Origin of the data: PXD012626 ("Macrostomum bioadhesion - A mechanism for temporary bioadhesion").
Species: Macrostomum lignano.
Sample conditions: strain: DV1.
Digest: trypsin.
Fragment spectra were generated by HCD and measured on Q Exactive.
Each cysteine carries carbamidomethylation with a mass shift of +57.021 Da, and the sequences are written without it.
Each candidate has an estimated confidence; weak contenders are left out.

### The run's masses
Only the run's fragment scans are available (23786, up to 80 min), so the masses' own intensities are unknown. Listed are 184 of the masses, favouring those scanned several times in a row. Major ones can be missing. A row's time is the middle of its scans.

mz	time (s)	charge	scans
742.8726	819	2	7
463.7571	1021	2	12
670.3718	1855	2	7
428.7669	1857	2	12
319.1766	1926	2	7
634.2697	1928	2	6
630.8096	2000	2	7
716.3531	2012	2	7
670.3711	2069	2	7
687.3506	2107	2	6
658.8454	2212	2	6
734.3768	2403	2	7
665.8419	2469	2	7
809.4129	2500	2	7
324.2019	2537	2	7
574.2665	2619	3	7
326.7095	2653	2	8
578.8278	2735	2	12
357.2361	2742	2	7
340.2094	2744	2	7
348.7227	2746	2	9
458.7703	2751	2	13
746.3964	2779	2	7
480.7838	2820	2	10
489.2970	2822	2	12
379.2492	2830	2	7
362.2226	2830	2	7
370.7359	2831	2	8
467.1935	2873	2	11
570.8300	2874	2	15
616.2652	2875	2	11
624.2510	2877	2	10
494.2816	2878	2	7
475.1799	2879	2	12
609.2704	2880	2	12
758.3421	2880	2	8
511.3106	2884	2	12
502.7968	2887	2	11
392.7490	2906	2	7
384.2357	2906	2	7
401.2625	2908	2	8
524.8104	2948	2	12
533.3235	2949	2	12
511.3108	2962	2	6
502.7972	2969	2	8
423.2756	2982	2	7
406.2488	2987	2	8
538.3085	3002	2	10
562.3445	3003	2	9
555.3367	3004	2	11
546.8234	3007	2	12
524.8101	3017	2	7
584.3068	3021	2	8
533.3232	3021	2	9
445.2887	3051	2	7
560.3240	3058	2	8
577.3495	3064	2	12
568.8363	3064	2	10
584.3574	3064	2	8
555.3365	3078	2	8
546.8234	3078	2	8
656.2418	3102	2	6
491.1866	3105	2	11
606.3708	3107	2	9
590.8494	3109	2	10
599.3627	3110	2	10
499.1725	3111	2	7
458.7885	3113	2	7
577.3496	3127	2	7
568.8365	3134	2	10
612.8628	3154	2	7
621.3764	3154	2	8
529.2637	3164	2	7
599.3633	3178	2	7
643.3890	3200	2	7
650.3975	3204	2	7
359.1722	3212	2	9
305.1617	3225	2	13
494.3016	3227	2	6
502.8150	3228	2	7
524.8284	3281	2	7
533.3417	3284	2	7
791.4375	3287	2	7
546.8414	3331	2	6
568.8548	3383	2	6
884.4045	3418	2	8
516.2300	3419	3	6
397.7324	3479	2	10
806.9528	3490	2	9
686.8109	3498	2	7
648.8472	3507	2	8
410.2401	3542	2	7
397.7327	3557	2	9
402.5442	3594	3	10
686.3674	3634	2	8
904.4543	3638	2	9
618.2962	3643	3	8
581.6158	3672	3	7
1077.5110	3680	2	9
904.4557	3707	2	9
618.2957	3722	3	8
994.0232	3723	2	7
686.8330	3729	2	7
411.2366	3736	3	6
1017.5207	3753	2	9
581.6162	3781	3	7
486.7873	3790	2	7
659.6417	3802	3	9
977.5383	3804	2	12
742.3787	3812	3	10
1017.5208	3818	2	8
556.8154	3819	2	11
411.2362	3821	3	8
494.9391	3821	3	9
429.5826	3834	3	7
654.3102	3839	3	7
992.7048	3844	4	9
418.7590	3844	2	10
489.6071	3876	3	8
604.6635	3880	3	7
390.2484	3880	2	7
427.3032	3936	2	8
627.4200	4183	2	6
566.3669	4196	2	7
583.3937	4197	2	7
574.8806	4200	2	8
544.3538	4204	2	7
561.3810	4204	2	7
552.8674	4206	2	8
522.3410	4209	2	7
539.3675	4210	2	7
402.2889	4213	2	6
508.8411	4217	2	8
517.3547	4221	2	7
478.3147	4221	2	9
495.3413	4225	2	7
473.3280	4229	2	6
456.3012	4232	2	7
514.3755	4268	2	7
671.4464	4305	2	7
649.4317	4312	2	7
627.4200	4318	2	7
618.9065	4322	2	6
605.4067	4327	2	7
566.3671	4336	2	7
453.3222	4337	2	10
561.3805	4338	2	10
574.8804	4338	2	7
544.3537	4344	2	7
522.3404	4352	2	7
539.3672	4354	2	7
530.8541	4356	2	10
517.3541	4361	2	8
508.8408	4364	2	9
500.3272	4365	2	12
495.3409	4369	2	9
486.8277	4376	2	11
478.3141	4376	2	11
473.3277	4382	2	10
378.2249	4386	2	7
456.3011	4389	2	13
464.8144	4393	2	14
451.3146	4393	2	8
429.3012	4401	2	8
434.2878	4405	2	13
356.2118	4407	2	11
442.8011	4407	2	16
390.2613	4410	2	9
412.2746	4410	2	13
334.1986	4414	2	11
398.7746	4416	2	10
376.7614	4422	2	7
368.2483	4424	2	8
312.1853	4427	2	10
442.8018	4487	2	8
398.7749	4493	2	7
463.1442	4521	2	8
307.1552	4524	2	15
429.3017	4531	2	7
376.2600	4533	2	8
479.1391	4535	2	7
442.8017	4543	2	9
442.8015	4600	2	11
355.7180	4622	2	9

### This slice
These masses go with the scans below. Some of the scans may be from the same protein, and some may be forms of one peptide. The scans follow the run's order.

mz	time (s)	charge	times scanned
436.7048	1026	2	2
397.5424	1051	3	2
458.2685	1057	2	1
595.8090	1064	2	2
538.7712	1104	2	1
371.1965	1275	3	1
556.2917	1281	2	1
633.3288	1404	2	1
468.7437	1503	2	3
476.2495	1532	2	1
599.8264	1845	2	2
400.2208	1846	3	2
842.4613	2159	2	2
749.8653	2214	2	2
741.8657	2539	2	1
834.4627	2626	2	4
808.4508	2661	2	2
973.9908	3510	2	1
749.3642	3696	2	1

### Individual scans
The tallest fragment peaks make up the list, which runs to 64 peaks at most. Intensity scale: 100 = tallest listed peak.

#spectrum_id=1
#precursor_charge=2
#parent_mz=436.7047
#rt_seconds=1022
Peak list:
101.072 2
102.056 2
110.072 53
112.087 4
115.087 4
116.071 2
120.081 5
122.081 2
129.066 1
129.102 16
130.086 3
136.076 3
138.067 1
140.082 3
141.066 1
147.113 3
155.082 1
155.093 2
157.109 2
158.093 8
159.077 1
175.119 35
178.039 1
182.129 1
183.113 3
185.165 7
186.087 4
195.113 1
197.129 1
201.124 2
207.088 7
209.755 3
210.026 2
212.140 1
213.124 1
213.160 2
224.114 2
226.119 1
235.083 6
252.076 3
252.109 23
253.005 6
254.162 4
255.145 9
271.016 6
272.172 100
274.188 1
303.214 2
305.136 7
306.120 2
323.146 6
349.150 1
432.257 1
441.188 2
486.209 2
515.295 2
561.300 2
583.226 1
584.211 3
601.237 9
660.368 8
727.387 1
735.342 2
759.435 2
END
Annotated peaks:
y2: 272.172
H immonium: 110.072
y1: 175.119
b2: 252.109
b5: 601.237
y2-NH3: 255.145
y1-NH3: 158.093
b3-H2O: 305.136
b2-NH3: 235.083
b3: 323.146
internal-NA: 186.087
y2-H2O: 254.162
R-NH3 immonium: 112.087
Y immonium: 136.076
b5-NH3: 584.211
y1-H2O: 157.109
a2: 224.114
b4: 486.209
b3-NH3: 306.120
y6: 735.342
internal-NAY: 349.150
b5-H2O: 583.226
Candidate sequences:
1) HNAYDPR, 99%

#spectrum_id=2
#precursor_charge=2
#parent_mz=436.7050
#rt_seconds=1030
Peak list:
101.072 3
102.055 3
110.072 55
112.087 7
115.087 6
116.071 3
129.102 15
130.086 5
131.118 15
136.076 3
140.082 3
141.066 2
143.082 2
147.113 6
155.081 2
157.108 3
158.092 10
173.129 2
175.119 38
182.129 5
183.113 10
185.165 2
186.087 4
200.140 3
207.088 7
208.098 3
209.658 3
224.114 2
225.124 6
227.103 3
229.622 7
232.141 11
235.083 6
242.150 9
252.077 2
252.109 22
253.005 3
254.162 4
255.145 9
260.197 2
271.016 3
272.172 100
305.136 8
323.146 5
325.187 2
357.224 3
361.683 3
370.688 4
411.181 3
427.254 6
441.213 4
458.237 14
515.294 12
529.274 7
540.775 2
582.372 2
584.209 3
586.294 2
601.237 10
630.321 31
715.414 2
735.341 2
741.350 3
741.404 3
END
The same precursor as scan 1 and at about the same time. Shared peaks include that scan's b2, b3, b5, y1, y2 and y6.
Annotated peaks:
y2: 272.172
H immonium: 110.072
y1: 175.119
b2: 252.109
y1-NH3: 158.092
b5: 601.237
y2-NH3: 255.145
b3-H2O: 305.136
R-NH3 immonium: 112.087
b2-NH3: 235.083
b3: 323.146
internal-NA: 186.087
y2-H2O: 254.162
b5-NH3: 584.209
Y immonium: 136.076
y1-H2O: 157.108
y6: 735.341
a2: 224.114
Candidate sequences:
1) HNAYDPR, 95%

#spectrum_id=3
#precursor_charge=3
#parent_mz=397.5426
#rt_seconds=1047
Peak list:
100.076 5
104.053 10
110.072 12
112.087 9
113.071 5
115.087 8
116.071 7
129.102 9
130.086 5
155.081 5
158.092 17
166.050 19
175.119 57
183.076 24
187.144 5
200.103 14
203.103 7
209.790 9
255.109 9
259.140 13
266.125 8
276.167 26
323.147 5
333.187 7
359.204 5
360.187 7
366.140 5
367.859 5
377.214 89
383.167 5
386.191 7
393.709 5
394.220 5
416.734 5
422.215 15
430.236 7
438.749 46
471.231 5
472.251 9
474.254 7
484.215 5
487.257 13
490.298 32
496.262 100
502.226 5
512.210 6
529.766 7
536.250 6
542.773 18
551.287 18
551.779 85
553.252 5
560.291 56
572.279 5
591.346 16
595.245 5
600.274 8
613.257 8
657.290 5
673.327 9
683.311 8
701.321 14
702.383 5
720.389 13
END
Annotated peaks:
y8 2+: 496.262
y3: 377.214
y9-NH3 2+: 551.779
y1: 175.119
y9 2+: 560.291
y7 2+: 438.749
y4: 490.298
y2: 276.167
b2-NH3: 183.076
y9-H2O 2+: 551.287
y1-NH3: 158.092
y5: 591.346
b2: 200.103
b6: 701.321
y8-H2O 2+: 487.257
y6: 720.389
y2-NH3: 259.140
a6: 673.327
R-NH3 immonium: 112.087
b6-H2O: 683.311
b5: 600.274
y7-NH3 2+: 430.236
internal-TT: 203.103
y3-NH3: 360.187
y6-H2O: 702.383
internal-DRET: 502.226
a5: 572.279
y3-H2O: 359.204
b4: 471.231
Candidate sequences:
1) AQDRETLTTR, 99%

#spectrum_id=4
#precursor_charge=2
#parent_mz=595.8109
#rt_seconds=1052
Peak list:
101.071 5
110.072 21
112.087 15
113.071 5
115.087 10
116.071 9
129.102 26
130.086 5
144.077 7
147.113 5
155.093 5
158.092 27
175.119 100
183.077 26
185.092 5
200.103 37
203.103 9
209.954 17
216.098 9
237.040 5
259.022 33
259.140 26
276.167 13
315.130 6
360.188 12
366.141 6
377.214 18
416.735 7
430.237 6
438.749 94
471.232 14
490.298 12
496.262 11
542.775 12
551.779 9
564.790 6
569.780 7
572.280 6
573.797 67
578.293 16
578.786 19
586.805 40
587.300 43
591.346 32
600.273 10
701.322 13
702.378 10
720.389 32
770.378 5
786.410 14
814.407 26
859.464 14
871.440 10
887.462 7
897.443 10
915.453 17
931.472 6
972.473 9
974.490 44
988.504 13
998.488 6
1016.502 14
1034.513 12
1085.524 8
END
Same neutral mass as scan 3, in a different charge state and at about the same time. Shared peaks include scan 3's y1, y2, y3, y4, y5, y6, y7 2+ and y8 2+.
Annotated peaks:
y1: 175.119
y7 2+: 438.749
y8-NH3: 974.490
precursor-NH3 2+: 587.300
precursor-H2O 2+: 586.805
b2: 200.103
y5: 591.346
y6: 720.389
y1-NH3: 158.092
b2-NH3: 183.077
b7: 814.407
y2-NH3: 259.140
y3: 377.214
b8: 915.453
R-NH3 immonium: 112.087
a7: 786.410
y7-NH3: 859.464
b9: 1016.502
b4: 471.232
b6: 701.322
a9: 988.504
y2: 276.167
y3-NH3: 360.188
y4: 490.298
y8 2+: 496.262
b8-H2O: 897.443
b5: 600.273
y6-H2O: 702.378
internal-TT: 203.103
y9-NH3 2+: 551.779
a8: 887.462
b9-H2O: 998.488
a5: 572.280
b3: 315.130
y7-NH3 2+: 430.237
Q immonium: 101.071
internal-TT-H2O: 185.092
Candidate sequences:
1) AQDRETLTTR, 99%

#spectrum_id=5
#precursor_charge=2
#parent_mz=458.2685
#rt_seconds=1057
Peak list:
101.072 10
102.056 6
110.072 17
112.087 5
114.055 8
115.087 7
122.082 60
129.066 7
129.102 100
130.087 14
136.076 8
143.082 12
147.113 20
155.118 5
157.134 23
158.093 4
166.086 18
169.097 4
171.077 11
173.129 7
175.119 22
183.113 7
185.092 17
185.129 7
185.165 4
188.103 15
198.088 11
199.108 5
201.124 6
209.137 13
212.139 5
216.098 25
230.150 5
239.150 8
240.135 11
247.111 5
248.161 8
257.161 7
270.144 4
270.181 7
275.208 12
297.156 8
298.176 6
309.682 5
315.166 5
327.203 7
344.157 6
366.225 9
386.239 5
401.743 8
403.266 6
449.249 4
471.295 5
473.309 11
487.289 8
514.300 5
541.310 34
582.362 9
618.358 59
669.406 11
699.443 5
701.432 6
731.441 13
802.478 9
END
Annotated peaks:
y1-H2O: 129.102
y5: 618.358
y1: 147.113
b2: 185.092
y1-NH3: 130.087
y6: 731.441
y2: 275.208
Q immonium: 101.072
y7: 802.478
y6 2+: 366.225
y7 2+: 401.743
b1: 114.055
a3: 270.181
internal-SQQ: 344.157
b3: 298.176
y3: 403.266
y4-NH3: 514.300
y5 2+: 309.682
y3-NH3: 386.239
Candidate sequences:
1) [Acetyl]-AAISQQKK, 99%

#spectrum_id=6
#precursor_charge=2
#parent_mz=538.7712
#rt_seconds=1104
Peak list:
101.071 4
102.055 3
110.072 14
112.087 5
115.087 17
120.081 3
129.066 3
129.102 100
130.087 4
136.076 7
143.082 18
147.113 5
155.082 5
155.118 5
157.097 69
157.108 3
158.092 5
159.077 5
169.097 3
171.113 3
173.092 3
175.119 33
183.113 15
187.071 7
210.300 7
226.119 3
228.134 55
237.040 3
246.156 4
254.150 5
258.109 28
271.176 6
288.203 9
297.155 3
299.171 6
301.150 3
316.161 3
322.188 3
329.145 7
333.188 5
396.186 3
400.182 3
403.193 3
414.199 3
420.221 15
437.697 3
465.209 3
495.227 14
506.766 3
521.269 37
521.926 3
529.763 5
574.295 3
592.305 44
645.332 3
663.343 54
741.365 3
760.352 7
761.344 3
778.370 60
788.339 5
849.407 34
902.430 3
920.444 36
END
Annotated peaks:
a2: 129.102
b2: 157.097
y8: 778.370
b3: 228.134
y7: 663.343
y6: 592.305
y5: 521.269
y10: 920.444
y9: 849.407
y1: 175.119
internal-AAD: 258.109
internal-AA: 143.082
internal-AA-CO: 115.087
y4: 420.221
internal-AD: 187.071
internal-AADA: 329.145
y8-H2O: 760.352
a4: 271.176
b4: 299.171
precursor-H2O 2+: 529.763
internal-SA: 159.077
R-NH3 immonium: 112.087
y1-NH3: 158.092
y3: 333.188
internal-AT-H2O: 155.082
y2: 246.156
y8-NH3: 761.344
y6-H2O: 574.295
b5: 414.199
b11: 902.430
y7-H2O: 645.332
y4-NH3: 403.193
y1-H2O: 157.108
y3-NH3: 316.161
internal-AT: 173.092
internal-VA: 171.113
b5-H2O: 396.186
Candidate sequences:
1) GVAADAATSSAR, 99%

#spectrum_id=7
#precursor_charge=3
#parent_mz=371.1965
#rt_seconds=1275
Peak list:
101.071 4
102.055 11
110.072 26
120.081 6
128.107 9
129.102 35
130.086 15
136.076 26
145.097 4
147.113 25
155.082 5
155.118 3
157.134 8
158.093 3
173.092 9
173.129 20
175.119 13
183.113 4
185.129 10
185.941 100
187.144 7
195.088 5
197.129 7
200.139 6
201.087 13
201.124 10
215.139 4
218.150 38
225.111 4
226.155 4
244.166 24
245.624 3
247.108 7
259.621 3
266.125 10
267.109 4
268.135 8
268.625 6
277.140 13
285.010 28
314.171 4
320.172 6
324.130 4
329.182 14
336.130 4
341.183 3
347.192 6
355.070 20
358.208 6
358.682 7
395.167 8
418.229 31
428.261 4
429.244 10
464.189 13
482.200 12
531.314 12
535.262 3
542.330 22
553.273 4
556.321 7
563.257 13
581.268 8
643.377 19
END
Annotated peaks:
y2: 218.150
y1-H2O: 129.102
y4: 418.229
H immonium: 110.072
y1: 147.113
y1-NH3: 130.086
y3-H2O: 329.182
b6-H2O: 563.257
b5-H2O: 464.189
b5: 482.200
y5: 531.314
E immonium: 102.055
y2-NH3: 201.124
b3: 266.125
b4: 395.167
b6: 581.268
y2-H2O: 200.139
y3: 347.192
a6: 553.273
internal-LAE: 314.171
internal-GHE: 324.130
a2: 101.071
Candidate sequences:
1) AGHESVLAEAK, 99%

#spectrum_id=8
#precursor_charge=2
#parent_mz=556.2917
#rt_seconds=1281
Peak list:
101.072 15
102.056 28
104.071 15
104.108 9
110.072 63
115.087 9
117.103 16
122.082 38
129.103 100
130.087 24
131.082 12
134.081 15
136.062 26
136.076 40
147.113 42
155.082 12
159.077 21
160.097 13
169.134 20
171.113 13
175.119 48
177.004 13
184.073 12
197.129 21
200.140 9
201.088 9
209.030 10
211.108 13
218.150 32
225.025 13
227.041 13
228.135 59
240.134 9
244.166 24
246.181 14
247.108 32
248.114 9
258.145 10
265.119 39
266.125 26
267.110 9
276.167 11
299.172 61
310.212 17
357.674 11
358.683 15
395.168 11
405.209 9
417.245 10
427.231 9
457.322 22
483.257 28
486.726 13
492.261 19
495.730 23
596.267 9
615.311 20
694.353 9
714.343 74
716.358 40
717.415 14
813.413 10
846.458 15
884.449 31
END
The same neutral mass as scan 7, at another charge and at about the same time. The peaks in common include scan 7's b3, b4, y1 and y2.
Annotated peaks:
y1-H2O: 129.103
H immonium: 110.072
y1: 147.113
y2: 218.150
E immonium: 102.056
y9-H2O 2+: 483.257
b3: 266.125
y1-NH3: 130.087
y9 2+: 492.261
a2: 101.072
y8: 846.458
y7: 717.415
b4: 395.168
b3-H2O: 248.114
b7: 694.353
y2-H2O: 200.140
Candidate sequences:
1) AGHESVLAEAK, 95%

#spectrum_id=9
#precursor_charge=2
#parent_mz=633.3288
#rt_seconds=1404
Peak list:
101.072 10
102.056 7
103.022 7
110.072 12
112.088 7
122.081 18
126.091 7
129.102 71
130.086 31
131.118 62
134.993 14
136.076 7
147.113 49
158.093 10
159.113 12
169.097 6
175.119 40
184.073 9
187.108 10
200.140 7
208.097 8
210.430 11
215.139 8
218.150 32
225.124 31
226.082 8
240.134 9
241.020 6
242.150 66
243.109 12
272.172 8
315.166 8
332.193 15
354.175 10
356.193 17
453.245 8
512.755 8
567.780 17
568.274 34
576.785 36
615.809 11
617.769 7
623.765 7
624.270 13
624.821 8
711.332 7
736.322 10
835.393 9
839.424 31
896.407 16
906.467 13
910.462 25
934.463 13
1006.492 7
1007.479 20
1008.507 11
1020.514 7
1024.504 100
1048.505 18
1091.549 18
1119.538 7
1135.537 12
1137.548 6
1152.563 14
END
Annotated peaks:
y10: 1024.504
y1-H2O: 129.102
b2: 242.150
y1: 147.113
y11 2+: 576.785
b6-NH3: 568.274
y2: 218.150
y1-NH3: 130.086
b2-NH3: 225.124
y8: 839.424
y9: 910.462
y10-NH3: 1007.479
a11: 1091.549
b10: 1048.505
y11-H2O 2+: 567.780
b3: 356.193
y3: 332.193
y11: 1152.563
a9: 906.467
b9: 934.463
y11-NH3: 1135.537
internal-QN: 243.109
Q immonium: 101.072
b7: 736.322
b8: 835.393
y10 2+: 512.755
y3-NH3: 315.166
b11: 1119.538
a10: 1020.514
y10-H2O: 1006.492
y2-H2O: 200.140
Candidate sequences:
1) IQNAGTEVVNAK + a sodium ion in place of a proton (+21.982 Da) (site open), 90%

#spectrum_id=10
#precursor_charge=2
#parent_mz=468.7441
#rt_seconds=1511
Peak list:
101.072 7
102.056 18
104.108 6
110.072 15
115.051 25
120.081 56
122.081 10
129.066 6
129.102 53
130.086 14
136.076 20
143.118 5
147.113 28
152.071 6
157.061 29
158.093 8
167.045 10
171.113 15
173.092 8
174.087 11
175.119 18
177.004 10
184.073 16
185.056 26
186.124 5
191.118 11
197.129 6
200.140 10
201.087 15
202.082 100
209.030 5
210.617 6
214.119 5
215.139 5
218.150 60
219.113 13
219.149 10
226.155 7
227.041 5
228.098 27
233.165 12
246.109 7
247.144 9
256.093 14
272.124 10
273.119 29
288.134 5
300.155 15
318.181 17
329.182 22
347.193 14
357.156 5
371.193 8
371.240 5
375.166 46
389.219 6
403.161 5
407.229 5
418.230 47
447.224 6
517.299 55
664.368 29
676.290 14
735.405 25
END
Annotated peaks:
b2: 202.082
y2: 218.150
F immonium: 120.081
y5: 517.299
y1-H2O: 129.102
y4: 418.230
b3: 273.119
y6: 664.368
y1: 147.113
b2-NH3: 185.056
y7: 735.405
y3-H2O: 329.182
E immonium: 102.056
internal-AFV: 318.181
b2-H2O: 184.073
internal-AE: 201.087
internal-VA: 171.113
internal-VAE: 300.155
b3-NH3: 256.093
y1-NH3: 130.086
y3: 347.193
internal-AF: 219.113
a2: 174.087
internal-AF-CO: 191.118
y2-H2O: 200.140
internal-FV-CO: 219.149
internal-AEA: 272.124
internal-FV: 247.144
internal-AE-CO: 173.092
internal-VAEA: 371.193
internal-AFVA: 389.219
internal-FVAE: 447.224
b4-NH3: 403.161
internal-VA-CO: 143.118
Candidate sequences:
1) SNAFVAEAK, 99%

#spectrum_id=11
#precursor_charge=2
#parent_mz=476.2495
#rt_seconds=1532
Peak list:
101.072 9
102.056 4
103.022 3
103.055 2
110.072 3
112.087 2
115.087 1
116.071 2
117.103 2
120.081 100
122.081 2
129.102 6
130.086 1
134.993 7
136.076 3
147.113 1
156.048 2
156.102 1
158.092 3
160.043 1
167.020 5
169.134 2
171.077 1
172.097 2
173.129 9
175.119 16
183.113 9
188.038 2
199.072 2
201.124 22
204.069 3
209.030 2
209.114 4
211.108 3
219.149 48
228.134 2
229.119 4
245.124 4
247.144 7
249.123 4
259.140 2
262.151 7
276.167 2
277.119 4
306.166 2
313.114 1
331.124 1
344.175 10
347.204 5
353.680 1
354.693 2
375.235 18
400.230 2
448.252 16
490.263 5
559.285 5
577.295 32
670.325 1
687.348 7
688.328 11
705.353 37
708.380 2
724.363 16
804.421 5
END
Annotated peaks:
F immonium: 120.081
a2: 219.149
y6: 705.353
y5: 577.295
internal-LS: 201.124
y3: 375.235
y1: 175.119
y6-NH3: 688.328
y6-H2O 2+: 344.175
internal-LS-H2O: 183.113
Q immonium: 101.072
internal-LS-CO: 173.129
y2: 262.151
y6-H2O: 687.348
b2: 247.144
y4: 490.263
y5-H2O: 559.285
a3: 347.204
y7: 804.421
internal-DL: 229.119
y2-NH3: 245.124
y1-NH3: 158.092
internal-VQ: 228.134
R-NH3 immonium: 112.087
internal-QSD: 331.124
internal-QSD-H2O: 313.114
Candidate sequences:
1) FVQSDLSR, 99%

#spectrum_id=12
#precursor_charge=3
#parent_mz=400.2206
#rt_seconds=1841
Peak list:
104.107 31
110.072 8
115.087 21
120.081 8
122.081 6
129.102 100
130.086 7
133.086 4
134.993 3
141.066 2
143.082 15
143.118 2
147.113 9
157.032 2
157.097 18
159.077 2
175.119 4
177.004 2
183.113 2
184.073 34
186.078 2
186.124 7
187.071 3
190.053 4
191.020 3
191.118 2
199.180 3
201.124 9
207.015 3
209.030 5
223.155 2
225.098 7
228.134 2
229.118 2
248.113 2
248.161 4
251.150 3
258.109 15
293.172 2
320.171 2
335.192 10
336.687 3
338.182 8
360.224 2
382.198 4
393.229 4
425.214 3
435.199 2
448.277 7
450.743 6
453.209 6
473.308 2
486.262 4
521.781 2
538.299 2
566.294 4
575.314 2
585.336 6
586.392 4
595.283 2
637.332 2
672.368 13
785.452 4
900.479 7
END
Annotated peaks:
a2: 129.102
internal-AA-CO: 115.087
b2: 157.097
internal-AAD: 258.109
internal-AA: 143.082
y6: 672.368
y3: 335.192
y1: 147.113
internal-LS: 201.124
internal-LSH: 338.182
H immonium: 110.072
y1-NH3: 130.086
y4: 448.277
internal-SH: 225.098
y8: 900.479
y5: 585.336
y8 2+: 450.743
internal-DLSH: 453.209
y7 2+: 393.229
y9 2+: 486.262
y7: 785.452
y2: 248.161
y6 2+: 336.687
internal-SHIS: 425.214
internal-HI: 251.150
internal-AD: 187.071
b3: 228.134
internal-HI-CO: 223.155
y5 2+: 293.172
internal-AD-CO: 159.077
internal-DL: 229.118
y10 2+: 521.781
internal-LS-H2O: 183.113
internal-LSH-H2O: 320.171
Candidate sequences:
1) GVAADLSHISTK, 99%

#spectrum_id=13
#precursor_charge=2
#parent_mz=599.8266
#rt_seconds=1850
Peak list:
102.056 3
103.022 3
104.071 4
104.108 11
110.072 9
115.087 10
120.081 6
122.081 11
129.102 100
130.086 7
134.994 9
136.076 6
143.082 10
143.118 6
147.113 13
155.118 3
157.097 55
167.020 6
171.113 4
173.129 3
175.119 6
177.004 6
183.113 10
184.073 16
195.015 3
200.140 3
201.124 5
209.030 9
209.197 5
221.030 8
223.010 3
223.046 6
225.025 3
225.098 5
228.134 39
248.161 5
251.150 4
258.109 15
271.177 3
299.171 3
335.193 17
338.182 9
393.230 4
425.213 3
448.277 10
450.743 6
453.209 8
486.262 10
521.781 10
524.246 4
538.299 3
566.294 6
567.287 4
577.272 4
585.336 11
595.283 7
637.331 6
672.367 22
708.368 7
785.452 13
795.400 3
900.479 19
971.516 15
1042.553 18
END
Same neutral mass as scan 12, in a different charge state and at about the same time. Shared peaks include scan 12's y5, y6, y7, y7 2+, y8, y8 2+, y9 2+ and y10 2+.
Annotated peaks:
a2: 129.102
b2: 157.097
b3: 228.134
y6: 672.367
y8: 900.479
y10: 1042.553
y3: 335.193
y9: 971.516
internal-AAD: 258.109
y7: 785.452
y1: 147.113
y5: 585.336
internal-LS-H2O: 183.113
y10 2+: 521.781
internal-AA: 143.082
y9 2+: 486.262
y4: 448.277
internal-AA-CO: 115.087
H immonium: 110.072
internal-LSH: 338.182
internal-DLSH: 453.209
y1-NH3: 130.086
y8 2+: 450.743
internal-VA-CO: 143.118
internal-LS: 201.124
y2: 248.161
internal-SH: 225.098
internal-VA: 171.113
y7 2+: 393.230
internal-HI: 251.150
internal-LS-CO: 173.129
b4: 299.171
a4: 271.177
a3: 200.140
internal-SHIS: 425.213
Candidate sequences:
1) GVAADLSHISTK, 99%

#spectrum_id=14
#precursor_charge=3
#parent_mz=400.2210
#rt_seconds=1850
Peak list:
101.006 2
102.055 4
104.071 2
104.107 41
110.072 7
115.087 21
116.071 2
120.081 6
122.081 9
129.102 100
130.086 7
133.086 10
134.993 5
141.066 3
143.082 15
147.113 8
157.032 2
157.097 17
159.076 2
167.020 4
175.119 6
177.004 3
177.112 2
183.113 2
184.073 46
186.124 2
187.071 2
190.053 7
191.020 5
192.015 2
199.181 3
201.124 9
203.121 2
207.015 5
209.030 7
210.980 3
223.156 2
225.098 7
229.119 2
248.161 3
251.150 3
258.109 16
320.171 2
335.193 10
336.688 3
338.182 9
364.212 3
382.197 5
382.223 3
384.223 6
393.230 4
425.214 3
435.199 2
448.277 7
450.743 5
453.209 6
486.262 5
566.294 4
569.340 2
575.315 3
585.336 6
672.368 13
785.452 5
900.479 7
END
The same precursor as scan 12 and at about the same time. The peaks in common include scan 12's y5, y6, y6 2+, y7, y7 2+, y8, y8 2+ and y9 2+.
Annotated peaks:
a2: 129.102
internal-AA-CO: 115.087
b2: 157.097
internal-AAD: 258.109
internal-AA: 143.082
y6: 672.368
y3: 335.193
internal-LSH: 338.182
internal-LS: 201.124
y1: 147.113
y1-NH3: 130.086
y4: 448.277
H immonium: 110.072
y8: 900.479
internal-SH: 225.098
y7-H2O 2+: 384.223
y5: 585.336
internal-DLSH: 453.209
y8 2+: 450.743
y9 2+: 486.262
y7: 785.452
y7 2+: 393.230
y6 2+: 336.688
y2: 248.161
internal-HI: 251.150
internal-SHIS: 425.214
internal-AD: 187.071
internal-AD-CO: 159.076
internal-LS-H2O: 183.113
internal-LSH-H2O: 320.171
y2-NH3 2+: 116.071
internal-HI-CO: 223.156
internal-DL: 229.119
Candidate sequences:
1) GVAADLSHISTK, 99%

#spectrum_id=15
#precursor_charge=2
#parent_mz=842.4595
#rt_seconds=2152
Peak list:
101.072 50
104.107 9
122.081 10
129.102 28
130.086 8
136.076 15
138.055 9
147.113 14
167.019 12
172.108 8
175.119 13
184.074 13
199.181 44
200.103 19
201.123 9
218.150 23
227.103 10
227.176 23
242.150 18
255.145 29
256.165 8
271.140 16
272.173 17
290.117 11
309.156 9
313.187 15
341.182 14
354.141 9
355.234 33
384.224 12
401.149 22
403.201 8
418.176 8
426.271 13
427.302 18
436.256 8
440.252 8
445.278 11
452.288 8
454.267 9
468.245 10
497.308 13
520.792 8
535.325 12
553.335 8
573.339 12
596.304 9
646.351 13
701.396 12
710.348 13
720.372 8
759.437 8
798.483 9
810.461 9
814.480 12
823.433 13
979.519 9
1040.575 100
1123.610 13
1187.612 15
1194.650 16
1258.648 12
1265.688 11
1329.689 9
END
Annotated peaks:
y9: 1040.575
Q immonium: 101.072
a2: 199.181
b3: 355.234
y1-H2O: 129.102
y2: 218.150
b2: 227.176
internal-QAA: 271.140
y11-CH4SO: 1194.650
y10: 1187.612
internal-LQA: 313.187
y1: 147.113
b4: 426.271
y10-CH4SO: 1123.610
internal-PELQQN: 710.348
b5: 497.308
internal-LQAA: 384.224
y11: 1258.648
y6: 701.396
y7: 814.480
y5: 573.339
y4: 445.278
y12-CH4SO: 1265.688
internal-AAM[Oxidation]: 290.117
internal-PELQ: 468.245
y12: 1329.689
y2-NH3: 201.123
precursor-CH4SO 2+: 810.461
internal-PELQQ: 596.304
y9 2+: 520.792
internal-QAAM[Oxidation]: 418.176
y13-H2O 2+: 720.372
y1-NH3: 130.086
Candidate sequences:
1) LLQAAM[Oxidation]PELQQNIAK, 99%

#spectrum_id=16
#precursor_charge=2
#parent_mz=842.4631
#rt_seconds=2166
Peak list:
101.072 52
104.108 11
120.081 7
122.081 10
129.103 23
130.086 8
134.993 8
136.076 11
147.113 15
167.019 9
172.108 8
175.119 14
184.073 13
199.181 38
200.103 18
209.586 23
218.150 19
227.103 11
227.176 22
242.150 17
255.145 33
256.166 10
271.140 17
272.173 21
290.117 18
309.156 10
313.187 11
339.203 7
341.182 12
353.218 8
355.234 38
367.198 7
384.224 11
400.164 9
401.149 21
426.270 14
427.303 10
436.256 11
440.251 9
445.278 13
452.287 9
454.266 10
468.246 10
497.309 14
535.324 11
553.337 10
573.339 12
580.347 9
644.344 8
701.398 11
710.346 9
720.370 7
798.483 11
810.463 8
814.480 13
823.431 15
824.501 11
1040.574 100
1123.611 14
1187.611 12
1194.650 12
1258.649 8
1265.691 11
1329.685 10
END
The same precursor as scan 15 and at about the same time. Shared peaks include scan 15's y4, y5, y6, y7, y9, y10, y11 and y12.
Annotated peaks:
y9: 1040.574
Q immonium: 101.072
b3: 355.234
a2: 199.181
y1-H2O: 129.103
b2: 227.176
y2: 218.150
internal-AAM[Oxidation]: 290.117
internal-QAA: 271.140
y1: 147.113
y10-CH4SO: 1123.611
b4: 426.270
b5: 497.309
y7: 814.480
y4: 445.278
y11-CH4SO: 1194.650
y5: 573.339
y10: 1187.611
internal-LQAA: 384.224
internal-LQA: 313.187
y12-CH4SO: 1265.691
y6: 701.398
y12: 1329.685
internal-PELQ: 468.246
b6-CH4SO: 580.347
internal-PELQQN: 710.346
y11: 1258.649
precursor-CH4SO 2+: 810.463
b6: 644.344
y1-NH3: 130.086
y13-H2O 2+: 720.370
Candidate sequences:
1) LLQAAM[Oxidation]PELQQNIAK, 99%

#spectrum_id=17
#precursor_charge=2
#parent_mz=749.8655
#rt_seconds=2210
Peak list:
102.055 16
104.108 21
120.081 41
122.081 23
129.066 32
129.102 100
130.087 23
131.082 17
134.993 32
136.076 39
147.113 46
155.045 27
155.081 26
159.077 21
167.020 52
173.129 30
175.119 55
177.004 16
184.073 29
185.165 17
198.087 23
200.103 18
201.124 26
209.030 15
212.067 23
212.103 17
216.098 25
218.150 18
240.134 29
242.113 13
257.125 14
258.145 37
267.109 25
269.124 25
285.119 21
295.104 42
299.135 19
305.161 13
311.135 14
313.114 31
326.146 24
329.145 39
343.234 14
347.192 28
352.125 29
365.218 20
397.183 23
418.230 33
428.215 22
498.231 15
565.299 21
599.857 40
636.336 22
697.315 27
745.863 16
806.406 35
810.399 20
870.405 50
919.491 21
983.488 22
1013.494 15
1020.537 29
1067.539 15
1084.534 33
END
Annotated peaks:
y1-H2O: 129.102
y8: 870.405
y1: 147.113
F immonium: 120.081
y2-H2O: 258.145
y8-CH4SO: 806.406
y4: 418.230
y10: 1084.534
b2: 129.066
y10-CH4SO: 1020.537
y3: 347.192
internal-AGS: 216.098
b5-H2O: 326.146
internal-AGS-H2O: 198.087
b6-H2O: 397.183
y1-NH3: 130.087
y6: 636.336
y9: 983.488
y5: 565.299
y9-CH4SO: 919.491
b3: 200.103
E immonium: 102.055
b7-H2O: 498.231
b4: 257.125
Candidate sequences:
1) AGAGSATLSM[Oxidation]AFAAEK, 99%

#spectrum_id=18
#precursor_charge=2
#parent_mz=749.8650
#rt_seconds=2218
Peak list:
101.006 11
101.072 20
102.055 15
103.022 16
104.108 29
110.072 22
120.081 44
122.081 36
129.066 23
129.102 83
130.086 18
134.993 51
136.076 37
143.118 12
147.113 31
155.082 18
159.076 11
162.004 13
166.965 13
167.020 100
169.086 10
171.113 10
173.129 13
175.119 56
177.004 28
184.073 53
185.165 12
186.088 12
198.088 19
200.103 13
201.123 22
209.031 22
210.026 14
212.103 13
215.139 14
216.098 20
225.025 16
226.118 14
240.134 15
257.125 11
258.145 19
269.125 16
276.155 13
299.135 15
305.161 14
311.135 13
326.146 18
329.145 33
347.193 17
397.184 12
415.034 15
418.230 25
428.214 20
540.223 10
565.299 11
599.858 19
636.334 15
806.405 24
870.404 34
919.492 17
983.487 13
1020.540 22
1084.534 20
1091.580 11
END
The same precursor as scan 17 and at about the same time. Shared peaks include that scan's y1, y3, y4, y5, y6, y8, y9 and y10.
Annotated peaks:
y1-H2O: 129.102
F immonium: 120.081
y8: 870.404
y1: 147.113
y4: 418.230
y8-CH4SO: 806.405
b2: 129.066
y10-CH4SO: 1020.540
internal-AGS: 216.098
a2: 101.072
y10: 1084.534
internal-AGS-H2O: 198.088
y2-H2O: 258.145
y1-NH3: 130.086
b5-H2O: 326.146
y3: 347.193
y9-CH4SO: 919.492
E immonium: 102.055
y6: 636.334
y2: 276.155
y9: 983.487
b3: 200.103
internal-GAG: 186.088
b6-H2O: 397.184
b4: 257.125
y11-CH4SO: 1091.580
y5: 565.299
Candidate sequences:
1) AGAGSATLSM[Oxidation]AFAAEK, 99%

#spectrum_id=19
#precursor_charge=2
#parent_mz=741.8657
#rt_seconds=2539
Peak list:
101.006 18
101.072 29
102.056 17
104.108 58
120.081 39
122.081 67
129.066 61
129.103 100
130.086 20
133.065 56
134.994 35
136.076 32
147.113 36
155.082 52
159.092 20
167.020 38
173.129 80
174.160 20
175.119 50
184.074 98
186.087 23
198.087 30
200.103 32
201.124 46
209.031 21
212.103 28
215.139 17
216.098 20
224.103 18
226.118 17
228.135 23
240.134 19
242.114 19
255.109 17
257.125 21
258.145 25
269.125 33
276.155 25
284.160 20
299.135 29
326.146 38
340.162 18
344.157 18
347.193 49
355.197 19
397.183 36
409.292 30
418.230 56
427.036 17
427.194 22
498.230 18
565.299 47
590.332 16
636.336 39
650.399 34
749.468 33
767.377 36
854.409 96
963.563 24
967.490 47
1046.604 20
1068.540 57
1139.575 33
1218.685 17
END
Compared with scan 18, this peptide measures about 16.00 Da lighter. Recurring here: that scan's b3, b4, y1, y2, y3, y4, y5 and y6. Moved by the same mass: that scan's y8 to 854.409, y9 to 967.490, y10 to 1068.540.
Annotated peaks:
y1-H2O: 129.103
y8: 854.409
b2: 129.066
y10: 1068.540
y4: 418.230
y3: 347.193
y5: 565.299
y9: 967.490
F immonium: 120.081
y6: 636.336
b5-H2O: 326.146
y1: 147.113
y7: 767.377
b6-H2O: 397.183
y11: 1139.575
b3: 200.103
internal-AGS-H2O: 198.087
a2: 101.072
y2: 276.155
y2-H2O: 258.145
internal-GAG: 186.087
b4: 257.125
internal-AGS: 216.098
y1-NH3: 130.086
b7-H2O: 498.230
b5: 344.157
E immonium: 102.056
Candidate sequences:
1) AGAGSATLSMAFAAEK, 99%

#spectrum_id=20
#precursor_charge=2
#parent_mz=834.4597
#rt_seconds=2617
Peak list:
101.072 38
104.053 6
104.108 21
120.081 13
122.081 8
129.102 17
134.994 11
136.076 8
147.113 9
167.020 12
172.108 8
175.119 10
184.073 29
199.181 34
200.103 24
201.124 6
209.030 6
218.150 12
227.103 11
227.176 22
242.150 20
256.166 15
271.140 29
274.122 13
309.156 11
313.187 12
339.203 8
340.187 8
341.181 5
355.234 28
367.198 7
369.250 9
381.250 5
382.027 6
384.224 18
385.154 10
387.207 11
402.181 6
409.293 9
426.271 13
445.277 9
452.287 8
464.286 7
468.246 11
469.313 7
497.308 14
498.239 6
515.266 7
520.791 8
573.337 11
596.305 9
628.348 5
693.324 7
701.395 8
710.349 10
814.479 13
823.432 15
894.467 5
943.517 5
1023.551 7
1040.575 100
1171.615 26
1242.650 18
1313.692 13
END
Compared with scan 15, this peptide measures about 16.00 Da lighter. Recurring here: that scan's y1, y2, y4, y5, y6, y7, y9 and y9 2+. Shifted by that mass: scan 15's y10 to 1171.615, y11 to 1242.650, y12 to 1313.692.
Annotated peaks:
y9: 1040.575
Q immonium: 101.072
a2: 199.181
internal-QAA: 271.140
b3: 355.234
y10: 1171.615
internal-QA: 200.103
b2: 227.176
internal-LQ: 242.150
internal-LQAA: 384.224
y11: 1242.650
y1-H2O: 129.102
b5: 497.308
y12: 1313.692
internal-AAM: 274.122
b4: 426.271
y7: 814.479
y2: 218.150
internal-LQA: 313.187
internal-PE: 227.103
y5: 573.337
internal-PELQ: 468.246
internal-PELQQN: 710.349
y1: 147.113
y4: 445.277
internal-PELQQ: 596.305
y9 2+: 520.791
internal-PEL: 340.187
y6: 701.395
internal-QA-CO: 172.108
a5: 469.313
y9-NH3: 1023.551
M immonium: 104.053
internal-QAAM: 402.181
y2-NH3: 201.124
b6: 628.348
y8: 943.517
Candidate sequences:
1) LLQAAMPELQQNIAK, 99%

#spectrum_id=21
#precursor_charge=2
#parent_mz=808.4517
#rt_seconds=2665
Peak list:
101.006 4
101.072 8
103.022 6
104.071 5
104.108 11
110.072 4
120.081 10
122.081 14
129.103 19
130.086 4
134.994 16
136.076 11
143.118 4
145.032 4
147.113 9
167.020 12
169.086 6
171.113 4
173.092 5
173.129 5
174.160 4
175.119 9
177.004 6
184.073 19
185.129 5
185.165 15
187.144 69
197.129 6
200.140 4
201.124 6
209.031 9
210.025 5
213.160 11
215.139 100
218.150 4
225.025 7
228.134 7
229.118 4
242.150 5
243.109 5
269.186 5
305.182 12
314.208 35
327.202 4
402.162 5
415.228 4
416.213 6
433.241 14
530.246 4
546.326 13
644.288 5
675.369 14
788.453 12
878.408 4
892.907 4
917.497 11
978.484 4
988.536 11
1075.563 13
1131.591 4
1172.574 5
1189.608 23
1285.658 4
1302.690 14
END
Annotated peaks:
b2: 215.139
a2: 187.144
b3: 314.208
y11: 1189.608
y1-H2O: 129.103
internal-LV-CO: 185.165
y6: 675.369
y4: 433.241
y12: 1302.690
y10: 1075.563
y5: 546.326
y3: 305.182
y7: 788.453
y8: 917.497
internal-LV: 213.160
y9: 988.536
y1: 147.113
Q immonium: 101.072
internal-LN: 228.134
y2-NH3: 201.124
y4-NH3: 416.213
b2-H2O: 197.129
internal-NSAE: 402.162
y11-NH3: 1172.574
internal-IQ: 242.150
y4-H2O: 415.228
internal-VLN: 327.202
y12-NH3: 1285.658
y2-H2O: 200.140
y1-NH3: 130.086
y2: 218.150
Candidate sequences:
1) TLVLNSAEIEIQSAK, 99%

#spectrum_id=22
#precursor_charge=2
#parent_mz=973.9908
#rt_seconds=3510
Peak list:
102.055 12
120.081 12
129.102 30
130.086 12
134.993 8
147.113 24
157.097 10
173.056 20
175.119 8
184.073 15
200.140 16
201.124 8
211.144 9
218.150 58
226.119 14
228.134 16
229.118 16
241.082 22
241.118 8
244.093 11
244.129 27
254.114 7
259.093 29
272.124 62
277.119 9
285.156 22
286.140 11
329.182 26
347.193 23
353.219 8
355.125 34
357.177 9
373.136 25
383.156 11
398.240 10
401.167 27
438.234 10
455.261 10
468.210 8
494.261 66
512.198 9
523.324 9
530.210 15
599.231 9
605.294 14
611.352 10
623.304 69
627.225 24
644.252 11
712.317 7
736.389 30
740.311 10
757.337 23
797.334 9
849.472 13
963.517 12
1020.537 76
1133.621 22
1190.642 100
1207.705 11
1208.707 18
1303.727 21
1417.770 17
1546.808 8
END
Annotated peaks:
y11: 1190.642
y9: 1020.537
y5: 623.304
y4: 494.261
b3: 272.124
y2: 218.150
internal-EEN-H2O: 355.125
y1-H2O: 129.102
y6: 736.389
internal-EE: 259.093
b4: 401.167
a3: 244.129
y3-H2O: 329.182
internal-EEN: 373.136
y1: 147.113
b6-NH3: 627.225
b7: 757.337
y3: 347.193
y10: 1133.621
internal-NLG: 285.156
internal-EE-H2O: 241.082
y12: 1303.727
b2: 173.056
y13: 1417.770
y2-H2O: 200.140
internal-NL: 228.134
internal-VE: 229.118
b5: 530.210
y5-H2O: 605.294
y7: 849.472
F immonium: 120.081
y8: 963.517
E immonium: 102.055
y1-NH3: 130.086
internal-GVE: 286.140
b4-H2O: 383.156
internal-EN: 244.093
b6: 644.252
internal-GV: 157.097
b7-NH3: 740.311
internal-NLGL: 398.240
b8-NH3: 797.334
b5-H2O: 512.198
internal-ENL: 357.177
internal-EF: 277.119
y2-NH3: 201.124
y14: 1546.808
b3-H2O: 254.114
Candidate sequences:
1) DGVEENLGLGNLIEFEAK, 99%

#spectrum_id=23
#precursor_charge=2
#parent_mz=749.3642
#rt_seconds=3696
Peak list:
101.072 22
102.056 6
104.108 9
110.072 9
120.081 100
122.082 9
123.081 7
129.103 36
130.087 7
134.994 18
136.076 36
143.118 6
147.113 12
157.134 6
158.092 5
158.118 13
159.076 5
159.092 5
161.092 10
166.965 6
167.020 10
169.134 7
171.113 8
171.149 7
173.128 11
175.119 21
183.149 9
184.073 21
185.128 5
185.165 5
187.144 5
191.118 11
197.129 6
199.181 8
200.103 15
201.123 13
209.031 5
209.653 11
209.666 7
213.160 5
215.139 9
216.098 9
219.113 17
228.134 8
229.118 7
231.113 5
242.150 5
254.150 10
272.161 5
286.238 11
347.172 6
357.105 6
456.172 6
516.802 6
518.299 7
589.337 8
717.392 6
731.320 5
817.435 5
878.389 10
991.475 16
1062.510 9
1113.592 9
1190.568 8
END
Annotated peaks:
F immonium: 120.081
Q immonium: 101.072
b9: 991.475
b8: 878.389
y2: 161.092
b10: 1062.510
b11: 1190.568
internal-KEFL: 518.299
internal-AQF: 347.172
b5-H2O: 456.172
b4-H2O: 357.105
E immonium: 102.056
b7: 731.320
Candidate sequences:
1) DGDSVKEFLAQFAA, 90%

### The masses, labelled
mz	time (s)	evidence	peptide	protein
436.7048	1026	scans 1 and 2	HNAYDPR	Malate dehydrogenase (A0A267H613)
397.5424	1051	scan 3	AQDRETLTTR	Malate dehydrogenase (A0A267H613)
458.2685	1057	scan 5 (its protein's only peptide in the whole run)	[Acetyl]-AAISQQKK	Guanine nucleotide-binding protein subunit gamma (A0A1I8JB61) (rests on one peptide)
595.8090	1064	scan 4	AQDRETLTTR	Malate dehydrogenase (A0A267H613)
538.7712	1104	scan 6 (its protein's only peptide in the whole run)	GVAADAATSSAR	Secretory carrier-associated membrane protein (A0A1I8JJB1) (rests on one peptide)
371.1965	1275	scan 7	AGHESVLAEAK	Aminopeptidase (A0A1I8JMB8)
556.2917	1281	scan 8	AGHESVLAEAK	Aminopeptidase (A0A1I8JMB8)
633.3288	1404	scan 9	IQNAGTEVVNAK plus a sodium ion in place of a proton (+21.982 Da), site not determined	Malate dehydrogenase (A0A267H613)
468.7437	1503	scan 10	SNAFVAEAK	Malate dehydrogenase (A0A267H613)
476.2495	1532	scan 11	FVQSDLSR	Aminopeptidase (A0A1I8JMB8)
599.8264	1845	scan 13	GVAADLSHISTK	Malate dehydrogenase (A0A267H613)
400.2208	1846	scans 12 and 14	GVAADLSHISTK	Malate dehydrogenase (A0A267H613)
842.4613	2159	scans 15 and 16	LLQAAM[Oxidation]PELQQNIAK	Malate dehydrogenase (A0A267H613)
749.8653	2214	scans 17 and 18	AGAGSATLSM[Oxidation]AFAAEK	Malate dehydrogenase (A0A267H613)
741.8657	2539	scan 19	AGAGSATLSMAFAAEK	Malate dehydrogenase (A0A267H613)
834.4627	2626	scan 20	LLQAAMPELQQNIAK	Malate dehydrogenase (A0A267H613)
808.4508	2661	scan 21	TLVLNSAEIEIQSAK	Aminopeptidase (A0A1I8JMB8)
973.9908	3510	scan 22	DGVEENLGLGNLIEFEAK	Malate dehydrogenase (A0A267H613)
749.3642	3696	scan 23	DGDSVKEFLAQFAA	Aminopeptidase (A0A1I8JMB8)

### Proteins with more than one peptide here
- Scans 1, 2, 3, 4, 9, 10, 12, 13, 14, 15, 16, 17, 18, 19, 20 and 22: 8 peptides of Malate dehydrogenase (BOX15_Mlig032304g3, A0A267H613). These scans cover residues 71-82, 166-172, 185-193, 228-265 and 305-337 of its 346 residues.
- Scans 7, 8, 11, 21 and 23: 4 peptides of Aminopeptidase (A0A1I8JMB8). These scans cover residues 270-284, 569-576, 863-873 and 1053-1066 of its 1066 residues.